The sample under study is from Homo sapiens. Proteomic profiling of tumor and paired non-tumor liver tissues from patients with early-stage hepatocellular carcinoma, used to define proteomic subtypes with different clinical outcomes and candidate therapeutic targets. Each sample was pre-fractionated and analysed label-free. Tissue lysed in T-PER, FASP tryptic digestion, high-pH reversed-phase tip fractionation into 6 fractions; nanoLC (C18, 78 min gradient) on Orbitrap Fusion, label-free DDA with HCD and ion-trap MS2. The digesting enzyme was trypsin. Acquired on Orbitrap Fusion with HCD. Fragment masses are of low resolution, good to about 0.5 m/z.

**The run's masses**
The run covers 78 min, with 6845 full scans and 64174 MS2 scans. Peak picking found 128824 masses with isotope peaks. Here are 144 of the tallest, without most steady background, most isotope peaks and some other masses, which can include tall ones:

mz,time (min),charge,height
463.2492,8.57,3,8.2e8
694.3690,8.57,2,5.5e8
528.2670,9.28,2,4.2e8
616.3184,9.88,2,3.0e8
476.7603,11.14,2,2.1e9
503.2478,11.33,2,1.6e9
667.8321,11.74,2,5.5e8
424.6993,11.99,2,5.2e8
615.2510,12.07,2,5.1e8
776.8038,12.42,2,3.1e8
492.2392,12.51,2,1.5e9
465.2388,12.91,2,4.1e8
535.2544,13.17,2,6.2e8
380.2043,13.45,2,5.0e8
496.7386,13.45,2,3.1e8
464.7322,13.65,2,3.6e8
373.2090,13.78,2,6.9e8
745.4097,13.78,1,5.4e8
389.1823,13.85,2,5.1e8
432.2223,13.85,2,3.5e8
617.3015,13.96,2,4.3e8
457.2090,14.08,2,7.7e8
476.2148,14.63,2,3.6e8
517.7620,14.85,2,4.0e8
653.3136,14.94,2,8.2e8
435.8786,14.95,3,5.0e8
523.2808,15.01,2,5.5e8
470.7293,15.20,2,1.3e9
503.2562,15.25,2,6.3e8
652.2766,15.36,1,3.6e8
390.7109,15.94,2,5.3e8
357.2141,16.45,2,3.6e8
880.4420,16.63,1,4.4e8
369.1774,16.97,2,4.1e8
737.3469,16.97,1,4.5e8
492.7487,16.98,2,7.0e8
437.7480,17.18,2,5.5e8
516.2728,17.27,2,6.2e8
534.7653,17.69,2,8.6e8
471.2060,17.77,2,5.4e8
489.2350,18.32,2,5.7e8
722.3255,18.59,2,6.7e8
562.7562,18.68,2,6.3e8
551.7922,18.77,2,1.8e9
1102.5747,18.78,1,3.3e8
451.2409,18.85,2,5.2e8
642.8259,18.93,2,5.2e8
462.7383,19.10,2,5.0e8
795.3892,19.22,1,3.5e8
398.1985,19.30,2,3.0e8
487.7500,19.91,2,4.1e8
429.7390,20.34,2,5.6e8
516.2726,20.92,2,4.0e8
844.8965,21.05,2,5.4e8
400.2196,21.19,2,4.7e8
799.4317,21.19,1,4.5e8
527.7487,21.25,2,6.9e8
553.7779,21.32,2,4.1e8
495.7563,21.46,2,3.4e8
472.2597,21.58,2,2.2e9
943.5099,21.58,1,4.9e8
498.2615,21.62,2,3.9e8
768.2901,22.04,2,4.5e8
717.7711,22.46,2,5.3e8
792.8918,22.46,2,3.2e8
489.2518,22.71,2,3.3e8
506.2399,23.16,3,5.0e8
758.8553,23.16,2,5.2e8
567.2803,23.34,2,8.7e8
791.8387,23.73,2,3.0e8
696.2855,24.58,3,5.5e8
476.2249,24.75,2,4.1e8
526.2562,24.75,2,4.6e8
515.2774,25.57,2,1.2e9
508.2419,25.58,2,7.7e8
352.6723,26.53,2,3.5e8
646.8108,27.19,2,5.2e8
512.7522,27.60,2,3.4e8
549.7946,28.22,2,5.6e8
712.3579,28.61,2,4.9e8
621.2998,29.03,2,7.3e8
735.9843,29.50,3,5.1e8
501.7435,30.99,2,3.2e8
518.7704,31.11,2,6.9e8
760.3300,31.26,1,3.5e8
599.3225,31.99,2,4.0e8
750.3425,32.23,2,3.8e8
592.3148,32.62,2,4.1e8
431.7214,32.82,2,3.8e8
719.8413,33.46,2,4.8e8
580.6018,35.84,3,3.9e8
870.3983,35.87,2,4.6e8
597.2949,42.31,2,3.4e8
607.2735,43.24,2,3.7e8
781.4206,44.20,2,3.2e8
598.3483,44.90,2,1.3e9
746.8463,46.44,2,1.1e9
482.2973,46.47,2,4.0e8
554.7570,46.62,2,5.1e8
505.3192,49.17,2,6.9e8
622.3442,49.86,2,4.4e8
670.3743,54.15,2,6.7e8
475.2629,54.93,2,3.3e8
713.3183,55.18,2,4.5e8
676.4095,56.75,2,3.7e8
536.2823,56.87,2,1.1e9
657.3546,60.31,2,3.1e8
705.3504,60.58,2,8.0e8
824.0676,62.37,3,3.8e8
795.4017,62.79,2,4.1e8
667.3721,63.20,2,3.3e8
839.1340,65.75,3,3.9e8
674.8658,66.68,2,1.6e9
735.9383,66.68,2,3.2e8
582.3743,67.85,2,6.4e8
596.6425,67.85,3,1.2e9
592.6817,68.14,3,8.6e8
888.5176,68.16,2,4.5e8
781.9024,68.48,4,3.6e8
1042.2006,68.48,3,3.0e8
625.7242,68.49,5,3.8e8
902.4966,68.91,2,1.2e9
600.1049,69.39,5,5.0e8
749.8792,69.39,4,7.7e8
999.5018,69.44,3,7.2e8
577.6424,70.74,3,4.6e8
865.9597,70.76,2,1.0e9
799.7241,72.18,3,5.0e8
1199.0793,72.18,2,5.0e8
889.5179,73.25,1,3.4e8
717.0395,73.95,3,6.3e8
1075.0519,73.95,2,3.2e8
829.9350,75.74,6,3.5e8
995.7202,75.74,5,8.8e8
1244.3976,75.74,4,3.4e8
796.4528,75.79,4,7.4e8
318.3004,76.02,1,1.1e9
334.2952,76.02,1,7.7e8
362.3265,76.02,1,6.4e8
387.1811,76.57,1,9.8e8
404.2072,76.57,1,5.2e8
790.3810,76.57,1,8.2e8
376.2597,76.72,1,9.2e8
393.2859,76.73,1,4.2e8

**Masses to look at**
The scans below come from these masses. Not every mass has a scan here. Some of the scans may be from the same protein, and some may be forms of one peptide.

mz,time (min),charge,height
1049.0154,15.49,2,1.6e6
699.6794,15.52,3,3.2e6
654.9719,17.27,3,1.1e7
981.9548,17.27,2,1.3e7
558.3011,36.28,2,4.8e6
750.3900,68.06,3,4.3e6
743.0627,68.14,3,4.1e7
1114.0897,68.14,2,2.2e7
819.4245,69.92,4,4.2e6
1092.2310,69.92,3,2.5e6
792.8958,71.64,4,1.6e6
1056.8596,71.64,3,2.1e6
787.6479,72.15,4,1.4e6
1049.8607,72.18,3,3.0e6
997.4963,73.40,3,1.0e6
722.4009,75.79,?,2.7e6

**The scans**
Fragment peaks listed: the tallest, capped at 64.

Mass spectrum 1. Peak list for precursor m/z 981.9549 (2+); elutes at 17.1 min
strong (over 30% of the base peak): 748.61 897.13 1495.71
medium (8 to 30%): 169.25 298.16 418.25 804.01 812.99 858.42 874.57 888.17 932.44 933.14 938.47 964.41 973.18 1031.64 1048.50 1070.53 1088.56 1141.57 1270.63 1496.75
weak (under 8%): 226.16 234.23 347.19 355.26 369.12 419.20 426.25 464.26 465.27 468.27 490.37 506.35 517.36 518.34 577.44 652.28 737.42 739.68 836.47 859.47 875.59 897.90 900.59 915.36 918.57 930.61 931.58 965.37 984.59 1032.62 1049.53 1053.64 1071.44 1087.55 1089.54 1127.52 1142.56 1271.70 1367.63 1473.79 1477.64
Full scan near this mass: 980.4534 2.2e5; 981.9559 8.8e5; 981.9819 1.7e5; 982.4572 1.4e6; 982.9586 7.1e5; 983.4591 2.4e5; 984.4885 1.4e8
Assignment: VAPAEPQEAPDSTAAGGSASK with a sodium ion in place of a proton (+21.982 Da) (unlocalised), probability 0.90
From: Triokinase/FMN cyclase (TKFC, Q3LXA3)
Identified fragments: y2 234.23, b5 468.27, y6 506.35, y7 577.44, y16++ 748.61, y17-H2O++ 804.01, y17++ 812.99, y10 836.47, y19-H2O++ 888.17, y19++ 897.13, y20++ 932.44, p-H2O++ 973.18, y12 1070.53, y12 isotope 1071.44, b11 1127.52, y13 1141.57, y13 isotope 1142.56, y14 1270.63, y14 isotope 1271.70, y16-H2O 1477.64, y16 1495.71

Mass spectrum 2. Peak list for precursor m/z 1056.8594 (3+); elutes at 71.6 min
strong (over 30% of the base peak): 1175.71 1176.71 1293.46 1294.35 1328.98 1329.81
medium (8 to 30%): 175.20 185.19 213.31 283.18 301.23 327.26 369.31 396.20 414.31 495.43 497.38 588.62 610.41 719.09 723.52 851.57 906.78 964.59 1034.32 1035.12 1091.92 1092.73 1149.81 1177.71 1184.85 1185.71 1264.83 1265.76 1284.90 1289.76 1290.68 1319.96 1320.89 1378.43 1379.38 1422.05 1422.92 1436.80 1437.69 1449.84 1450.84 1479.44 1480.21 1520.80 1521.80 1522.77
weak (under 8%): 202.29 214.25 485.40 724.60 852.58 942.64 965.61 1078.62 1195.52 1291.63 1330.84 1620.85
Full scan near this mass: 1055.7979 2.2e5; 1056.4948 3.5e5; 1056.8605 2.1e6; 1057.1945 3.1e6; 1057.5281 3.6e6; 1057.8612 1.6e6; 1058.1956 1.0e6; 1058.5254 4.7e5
Assignment: LVNSVAGC[+57.0215]ADDALAGLVAC[+57.0215]NPNLQLLQGHR with a sodium ion in place of a proton (+21.982 Da) (unlocalised), probability 0.90
From: Triokinase/FMN cyclase (TKFC, Q3LXA3)
Identified fragments: y1 175.20, a2 or y3++ 185.19, b2 213.31, b3 327.26, y3 369.31, b4-H2O 396.20, b4 414.31, a5 485.40, b5-H2O 495.43, y4 497.38, y10++ 588.62, y5 610.41, b15++ 719.09, y6 723.52, y7 851.57, y7 isotope 852.58, y8 964.59, y8 isotope 965.61, y9 1078.62, y20++ 1091.92, y10 1175.71, y10 isotope 1176.71, y22++ 1184.85, b12 1195.52, y23++ 1264.83, y11 1289.76, y11 isotope 1290.68, y24++ 1293.46, y25++ 1328.98, y26++ 1378.43, y27++ 1422.05, b15 1436.80, b15 isotope 1437.69, y12 1449.84, y12 isotope 1450.84, y13 1520.80, a17 1620.85

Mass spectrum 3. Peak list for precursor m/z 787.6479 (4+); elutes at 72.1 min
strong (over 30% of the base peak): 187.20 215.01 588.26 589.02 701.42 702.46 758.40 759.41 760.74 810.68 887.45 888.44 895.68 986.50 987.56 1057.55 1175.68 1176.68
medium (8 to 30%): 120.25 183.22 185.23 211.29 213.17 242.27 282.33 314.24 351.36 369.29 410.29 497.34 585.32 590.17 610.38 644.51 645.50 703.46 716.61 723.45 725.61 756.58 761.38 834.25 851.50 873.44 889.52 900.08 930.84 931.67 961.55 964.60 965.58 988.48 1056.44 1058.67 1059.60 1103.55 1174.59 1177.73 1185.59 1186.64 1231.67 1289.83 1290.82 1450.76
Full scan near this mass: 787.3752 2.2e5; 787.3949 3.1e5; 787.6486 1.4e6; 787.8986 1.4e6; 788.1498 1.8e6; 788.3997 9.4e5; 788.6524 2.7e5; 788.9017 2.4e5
Against scan 2, the neutral mass is about 20.99 Da lighter. Shared peaks include scan 2's y3, y4, y5, y6, y7, y8, y10 and y11. Moved by the same mass: that scan's b12 to 1174.59.
Assignment: LVN[+0.9840]SVAGC[+57.0215]ADDALAGLVAC[+57.0215]NPNLQLLQGHR, probability 0.85 or other, probability 0.15
From: Triokinase/FMN cyclase (TKFC, Q3LXA3)
Identified fragments: a2 or y3++ 185.23, b2 213.17, y3 369.29, y4 497.34, b6 585.32, y5 610.38, b13++ 644.51, y6 723.45, y12++ 725.61, y14++ 810.68, y7 851.50, b9 873.44, y16++ 895.68, y17++ 930.84, y8 964.60, y8 isotope 965.58, b11 1103.55, b12 1174.59, y10 1175.68, y10 isotope 1176.68, y11 1289.83, y11 isotope 1290.82

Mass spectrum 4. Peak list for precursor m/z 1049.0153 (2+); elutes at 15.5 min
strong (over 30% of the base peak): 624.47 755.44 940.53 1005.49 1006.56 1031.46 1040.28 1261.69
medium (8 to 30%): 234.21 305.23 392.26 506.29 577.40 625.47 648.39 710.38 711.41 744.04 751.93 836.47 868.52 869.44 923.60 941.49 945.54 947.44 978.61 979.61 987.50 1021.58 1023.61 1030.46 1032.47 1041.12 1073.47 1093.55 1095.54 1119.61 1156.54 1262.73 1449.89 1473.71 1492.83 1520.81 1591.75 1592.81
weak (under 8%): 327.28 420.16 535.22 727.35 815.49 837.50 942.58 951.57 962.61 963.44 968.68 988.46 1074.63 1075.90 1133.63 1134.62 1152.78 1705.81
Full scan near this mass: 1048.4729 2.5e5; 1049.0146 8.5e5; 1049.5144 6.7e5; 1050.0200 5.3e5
Compared with scan 1, the neutral mass is about 134.12 Da heavier. The peaks in common include that scan's y2, y6, y7 and y10. Shifted by that mass: scan 1's b11 to 1261.69 (b12 here).
Assignment: RVAPAEPQEAPDSTAAGGSASK, probability 0.99
From: Triokinase/FMN cyclase (TKFC, Q3LXA3)
Identified fragments: y2 234.21, y3 305.23, b3 327.28, y4 392.26, y6 506.29, y7 577.40, b6 624.47, b6 isotope 625.47, y8 648.39, y10 836.47, y11 951.57, b9 978.61, b9 isotope 979.61, a10 1021.58, y12-H2O 1030.46, b10-H2O or y12-NH3 1031.46, p-H2O++ 1040.28, y13 1119.61, b12 1261.69, b12 isotope 1262.73, b14 1449.89, y16 1473.71, a15 1492.83, b15 1520.81, b16 1591.75, b16 isotope 1592.81, b18 1705.81

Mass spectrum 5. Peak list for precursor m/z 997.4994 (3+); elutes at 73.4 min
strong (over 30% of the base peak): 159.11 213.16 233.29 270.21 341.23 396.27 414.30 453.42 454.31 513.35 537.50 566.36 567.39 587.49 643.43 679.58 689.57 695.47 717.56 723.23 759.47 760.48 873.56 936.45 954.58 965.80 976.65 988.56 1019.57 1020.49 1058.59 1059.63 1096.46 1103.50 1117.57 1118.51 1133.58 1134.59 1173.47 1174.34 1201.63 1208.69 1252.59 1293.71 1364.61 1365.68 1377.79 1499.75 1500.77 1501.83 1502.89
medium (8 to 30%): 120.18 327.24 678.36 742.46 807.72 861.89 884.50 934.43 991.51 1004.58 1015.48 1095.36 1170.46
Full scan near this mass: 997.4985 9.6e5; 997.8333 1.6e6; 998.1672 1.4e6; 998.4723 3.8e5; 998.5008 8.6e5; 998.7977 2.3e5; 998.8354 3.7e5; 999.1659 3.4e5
Compared with scan 2, the neutral mass is about 178.08 Da lighter. Shared peaks include scan 2's b3 and b4. Moved by the same mass, divided by the ion's charge: scan 2's y22++ to 1095.36 (y21++ here).
Assignment: LVNSVAGC[+57.0215]ADDALAGLVAC[+57.0215]NPNLQLLQGH, probability 0.99
From: Triokinase/FMN cyclase (TKFC, Q3LXA3)
Identified fragments: y2 or b2 213.16, b3 327.24, y3 341.23, b4-H2O 396.27, b4 414.30, y4 454.31, b5 513.35, b6-H2O 566.36, y5 567.39, y6-NH3 678.36, b14++ 679.58, y6 695.47, p-H2O+++ 991.51, y9 1019.57, y9 isotope 1020.49, y21++ 1095.36, y10 1133.58, b12 1173.47, b12 isotope 1174.34, y11 1293.71, y12 1364.61, y12 isotope 1365.68

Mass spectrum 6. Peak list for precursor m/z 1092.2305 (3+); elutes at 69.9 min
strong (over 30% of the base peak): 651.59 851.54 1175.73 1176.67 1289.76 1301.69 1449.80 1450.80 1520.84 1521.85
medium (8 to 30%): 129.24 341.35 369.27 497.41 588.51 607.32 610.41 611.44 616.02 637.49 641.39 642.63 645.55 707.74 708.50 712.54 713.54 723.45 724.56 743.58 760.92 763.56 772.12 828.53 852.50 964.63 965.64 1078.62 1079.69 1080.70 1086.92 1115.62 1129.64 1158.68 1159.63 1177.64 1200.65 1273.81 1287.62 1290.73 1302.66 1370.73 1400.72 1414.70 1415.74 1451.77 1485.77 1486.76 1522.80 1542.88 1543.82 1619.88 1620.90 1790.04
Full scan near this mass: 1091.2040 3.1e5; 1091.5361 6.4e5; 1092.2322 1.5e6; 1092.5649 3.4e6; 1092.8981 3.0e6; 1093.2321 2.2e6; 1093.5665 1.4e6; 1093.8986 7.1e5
Relative to scan 2, the neutral mass is about 106.11 Da heavier. The peaks in common include that scan's y7, y8, y9, y10, y10++, y11, y12 and y13. Shifted by that mass, divided by the ion's charge: that scan's b12 to 1301.69 (b13 here), b15 to 1542.88 (b16 here), b15++ to 772.12 (b16++ here).
Assignment: KLVNSVAGC[+57.0215]ADDALAGLVAC[+57.0215]NPNLQLLQGHR, probability 0.99
From: Triokinase/FMN cyclase (TKFC, Q3LXA3)
Identified fragments: b3 341.35, y3 369.27, y4 497.41, y10++ 588.51, y5 610.41, y5 isotope 611.44, b12++ 616.02, b6 641.39, y11++ 645.55, b13++ 651.59, b7 712.54, y6 723.45, y6 isotope 724.56, b15++ 743.58, y13++ 760.92, b16++ 772.12, b17++ 828.53, y7 851.54, y7 isotope 852.50, y8 964.63, y8 isotope 965.64, y9 1078.62, y9 isotope 1079.69, b11 1115.62, y10-NH3 1158.68, y10 1175.73, y10 isotope 1176.67, y11 1289.76, y11 isotope 1290.73, b13 1301.69, b13 isotope 1302.66, b14 1414.70, b14 isotope 1415.74, y12 1449.80, y12 isotope 1450.80, b15 1485.77, b15 isotope 1486.76, y13 1520.84, y13 isotope 1521.85, b16 1542.88, b16 isotope 1543.82, y14 1619.88, y14 isotope 1620.90, y16 1790.04

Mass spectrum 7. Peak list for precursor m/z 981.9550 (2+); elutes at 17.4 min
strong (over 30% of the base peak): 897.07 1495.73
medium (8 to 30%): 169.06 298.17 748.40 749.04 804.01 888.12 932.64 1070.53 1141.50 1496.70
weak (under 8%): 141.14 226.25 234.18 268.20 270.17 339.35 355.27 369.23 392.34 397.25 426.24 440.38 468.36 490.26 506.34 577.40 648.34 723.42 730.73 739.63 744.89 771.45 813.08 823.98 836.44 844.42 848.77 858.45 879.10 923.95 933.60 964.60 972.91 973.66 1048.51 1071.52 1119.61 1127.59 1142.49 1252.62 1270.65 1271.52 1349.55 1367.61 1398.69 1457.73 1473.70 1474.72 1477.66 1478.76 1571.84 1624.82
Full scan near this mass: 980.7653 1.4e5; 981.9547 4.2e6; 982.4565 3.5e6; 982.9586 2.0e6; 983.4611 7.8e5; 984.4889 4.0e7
Same precursor as scan 1 and at about the same time. A modification may sit on another residue here, which would move the fragments between the two sites. Recurring here: scan 1's y7, y10, y14, y16, y16++, y17++, y19++ and y20++.
Assignment: VAPAEPQEAPDSTAAGGSASK, carrying a sodium ion in place of a proton (+21.982 Da) at an undetermined site, probability 0.90
From: Triokinase/FMN cyclase (TKFC, Q3LXA3)
Identified fragments: y2 234.18, b3 268.20, b4 339.35, y4 392.34, a5 440.38, b5 468.36, y6 506.34, y7 577.40, y8 648.34, y16++ 748.40, y17-H2O++ 804.01, y17++ 813.08, y10 836.44, b8 844.42, y19-H2O++ 888.12, y19++ 897.07, y20++ 932.64, y12 1048.51, y13 1119.61, b11 1127.59, y14-H2O 1252.62, y14 1270.65, y14 isotope 1271.52, y15 1398.69, b15 1457.73, y16-H2O 1477.66, y16 1495.73, b17 1571.84, y17 1624.82

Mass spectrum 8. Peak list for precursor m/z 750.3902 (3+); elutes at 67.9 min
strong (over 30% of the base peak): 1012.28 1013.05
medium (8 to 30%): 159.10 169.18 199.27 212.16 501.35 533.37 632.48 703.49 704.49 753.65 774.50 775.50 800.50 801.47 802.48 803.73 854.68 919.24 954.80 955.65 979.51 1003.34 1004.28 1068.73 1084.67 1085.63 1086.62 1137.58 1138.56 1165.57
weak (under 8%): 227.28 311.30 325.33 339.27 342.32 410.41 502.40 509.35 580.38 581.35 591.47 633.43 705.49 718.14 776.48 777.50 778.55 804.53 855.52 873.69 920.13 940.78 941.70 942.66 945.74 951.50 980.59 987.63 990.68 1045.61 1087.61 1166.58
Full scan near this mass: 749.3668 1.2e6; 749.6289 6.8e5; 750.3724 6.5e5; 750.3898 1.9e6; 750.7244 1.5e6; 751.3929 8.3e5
Assignment: unidentified

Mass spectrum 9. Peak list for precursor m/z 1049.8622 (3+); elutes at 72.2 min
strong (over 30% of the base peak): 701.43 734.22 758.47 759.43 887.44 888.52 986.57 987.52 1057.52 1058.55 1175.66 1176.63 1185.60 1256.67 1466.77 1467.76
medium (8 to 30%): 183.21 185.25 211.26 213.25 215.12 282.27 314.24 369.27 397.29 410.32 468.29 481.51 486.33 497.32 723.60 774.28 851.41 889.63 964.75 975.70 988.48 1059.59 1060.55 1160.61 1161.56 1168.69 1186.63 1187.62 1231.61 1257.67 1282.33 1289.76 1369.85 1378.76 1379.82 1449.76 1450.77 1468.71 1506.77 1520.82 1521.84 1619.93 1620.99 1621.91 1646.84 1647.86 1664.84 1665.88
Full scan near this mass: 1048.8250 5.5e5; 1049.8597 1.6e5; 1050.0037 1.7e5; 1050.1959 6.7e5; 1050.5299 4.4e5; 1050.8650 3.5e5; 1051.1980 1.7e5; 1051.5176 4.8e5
The same neutral mass as scan 3, in a different charge state and at about the same time. The peaks in common include scan 3's b2, y3, y4, y6, y7, y8, y10 and y11.
Assignment: LVN[+0.9840]SVAGC[+57.0215]ADDALAGLVAC[+57.0215]NPNLQLLQGHR, probability 0.80 or other, probability 0.20
From: Triokinase/FMN cyclase (TKFC, Q3LXA3), if the peptide is right
Identified fragments: a2 or y3++ 185.25, b2 213.25, y3 369.27, b4-H2O 397.29, a5 486.33, y4 497.32, y6 723.60, y7 851.41, y8 964.75, y10 1175.66, y10 isotope 1176.63, y24++ 1282.33, y11 1289.76, y12 1449.76, y13 1520.82, y13 isotope 1521.84, y14 1619.93

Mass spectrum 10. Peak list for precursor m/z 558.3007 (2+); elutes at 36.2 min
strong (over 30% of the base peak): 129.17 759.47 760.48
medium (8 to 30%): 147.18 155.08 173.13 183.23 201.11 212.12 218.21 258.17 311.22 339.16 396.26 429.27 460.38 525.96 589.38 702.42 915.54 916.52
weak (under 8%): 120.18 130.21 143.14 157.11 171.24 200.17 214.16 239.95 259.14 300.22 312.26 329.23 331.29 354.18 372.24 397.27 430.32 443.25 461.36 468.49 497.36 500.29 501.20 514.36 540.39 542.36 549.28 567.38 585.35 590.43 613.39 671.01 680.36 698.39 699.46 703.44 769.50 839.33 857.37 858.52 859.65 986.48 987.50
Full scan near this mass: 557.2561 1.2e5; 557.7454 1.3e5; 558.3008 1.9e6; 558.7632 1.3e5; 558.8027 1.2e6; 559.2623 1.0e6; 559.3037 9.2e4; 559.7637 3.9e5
Assignment: EAGVGLEEIAK, probability 0.99
From: Triokinase/FMN cyclase (TKFC, Q3LXA3)
Identified fragments: y1-H2O 129.17, y1 147.18, a2 173.13, b2-H2O 183.23, y2-H2O 200.17, b2 201.11, y2 218.21, b3 258.17, a4 329.23, y3 331.29, b4-H2O 339.16, b5-H2O 396.26, b5-H2O isotope 397.27, y4-NH3 443.25, y4 460.38, y4 isotope 461.36, y5 589.38, y5 isotope 590.43, y6 702.42, y6 isotope 703.44, y7 759.47, y7 isotope 760.48, y8 858.52, y8 isotope 859.65, y9 915.54, y9 isotope 916.52

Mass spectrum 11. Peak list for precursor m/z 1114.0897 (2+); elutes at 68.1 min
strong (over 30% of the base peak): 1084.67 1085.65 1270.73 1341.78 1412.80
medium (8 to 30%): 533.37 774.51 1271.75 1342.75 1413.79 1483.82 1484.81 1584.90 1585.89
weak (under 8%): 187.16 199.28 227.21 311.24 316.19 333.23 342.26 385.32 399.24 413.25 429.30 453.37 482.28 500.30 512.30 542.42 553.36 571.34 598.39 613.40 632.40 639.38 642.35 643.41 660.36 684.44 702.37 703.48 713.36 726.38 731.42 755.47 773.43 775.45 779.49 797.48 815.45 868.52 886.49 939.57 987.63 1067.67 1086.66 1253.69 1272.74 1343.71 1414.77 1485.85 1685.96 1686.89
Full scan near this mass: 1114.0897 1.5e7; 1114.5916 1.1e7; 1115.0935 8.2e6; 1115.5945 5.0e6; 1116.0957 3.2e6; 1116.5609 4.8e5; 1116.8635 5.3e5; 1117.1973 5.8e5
Assignment: LIDAETTAAAWPNVAAVSITGR, probability 0.99
From: Triokinase/FMN cyclase (TKFC, Q3LXA3)
Identified fragments: a2 199.28, b2 227.21, y3-NH3 316.19, y3 333.23, b3 342.26, a4 385.32, b4 413.25, y4-NH3 429.30, y5 533.37, b5 542.42, y6 632.40, b6 643.41, y7 703.48, b7-H2O 726.38, y8 774.51, y8 isotope 775.45, b8-H2O 797.48, b8 815.45, b9-H2O 868.52, b9 886.49, b10-H2O 939.57, y10 987.63, y11-NH3 1067.67, y11 1084.67, y11 isotope 1085.65, y12-NH3 1253.69, y12 1270.73, y12 isotope 1271.75, y13 1341.78, y13 isotope 1342.75, y14 1412.80, y14 isotope 1413.79, y15 1483.82, y15 isotope 1484.81, y16 1584.90, y16 isotope 1585.89, y17 1685.96, y17 isotope 1686.89

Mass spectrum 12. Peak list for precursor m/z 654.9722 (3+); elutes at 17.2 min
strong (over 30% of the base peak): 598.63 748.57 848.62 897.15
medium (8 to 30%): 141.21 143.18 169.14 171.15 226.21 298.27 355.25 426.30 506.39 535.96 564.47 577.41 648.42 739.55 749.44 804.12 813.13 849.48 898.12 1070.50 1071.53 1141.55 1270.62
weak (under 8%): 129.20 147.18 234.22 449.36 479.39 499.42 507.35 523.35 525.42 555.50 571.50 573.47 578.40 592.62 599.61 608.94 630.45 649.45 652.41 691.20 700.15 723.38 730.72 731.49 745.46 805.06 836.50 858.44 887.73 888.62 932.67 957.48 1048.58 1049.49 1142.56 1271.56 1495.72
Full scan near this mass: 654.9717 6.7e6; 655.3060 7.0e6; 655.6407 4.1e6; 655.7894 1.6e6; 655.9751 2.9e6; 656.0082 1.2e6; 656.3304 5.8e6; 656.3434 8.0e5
Assignment: unassigned

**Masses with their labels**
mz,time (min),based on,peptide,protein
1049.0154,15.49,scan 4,RVAPAEPQEAPDSTAAGGSASK,TKFC
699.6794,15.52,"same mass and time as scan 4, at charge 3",RVAPAEPQEAPDSTAAGGSASK,TKFC
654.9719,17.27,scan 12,unassigned,-
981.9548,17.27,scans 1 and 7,VAPAEPQEAPDSTAAGGSASK + a sodium ion in place of a proton (+21.982 Da) (site open),TKFC
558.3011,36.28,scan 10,EAGVGLEEIAK,TKFC
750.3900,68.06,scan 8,unassigned,-
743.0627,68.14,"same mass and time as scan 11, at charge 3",LIDAETTAAAWPNVAAVSITGR,TKFC
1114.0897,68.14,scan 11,LIDAETTAAAWPNVAAVSITGR,TKFC
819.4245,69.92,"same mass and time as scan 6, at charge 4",KLVNSVAGC[+57.0215]ADDALAGLVAC[+57.0215]NPNLQLLQGHR,TKFC
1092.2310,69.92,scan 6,KLVNSVAGC[+57.0215]ADDALAGLVAC[+57.0215]NPNLQLLQGHR,TKFC
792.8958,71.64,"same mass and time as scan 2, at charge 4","LVNSVAGC[+57.0215]ADDALAGLVAC[+57.0215]NPNLQLLQGHR, carrying a sodium ion in place of a proton (+21.982 Da) at an undetermined site",TKFC
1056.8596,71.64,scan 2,LVNSVAGC[+57.0215]ADDALAGLVAC[+57.0215]NPNLQLLQGHR with a sodium ion in place of a proton (+21.982 Da); the site is not settled,TKFC
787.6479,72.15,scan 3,LVN[+0.9840]SVAGC[+57.0215]ADDALAGLVAC[+57.0215]NPNLQLLQGHR,TKFC
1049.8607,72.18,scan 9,LVN[+0.9840]SVAGC[+57.0215]ADDALAGLVAC[+57.0215]NPNLQLLQGHR (uncertain),"TKFC, if the peptide is right"
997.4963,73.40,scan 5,LVNSVAGC[+57.0215]ADDALAGLVAC[+57.0215]NPNLQLLQGH,TKFC
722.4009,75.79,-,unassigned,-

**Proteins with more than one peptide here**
- Scans 1, 2, 3, 4, 5, 6, 7, 10 and 11: 7 peptides of Triokinase/FMN cyclase (TKFC, Q3LXA3). These scans cover residues 5-35, 169-179, 326-347 and 351-372 of its 575 residues. Scan 9 may belong here too.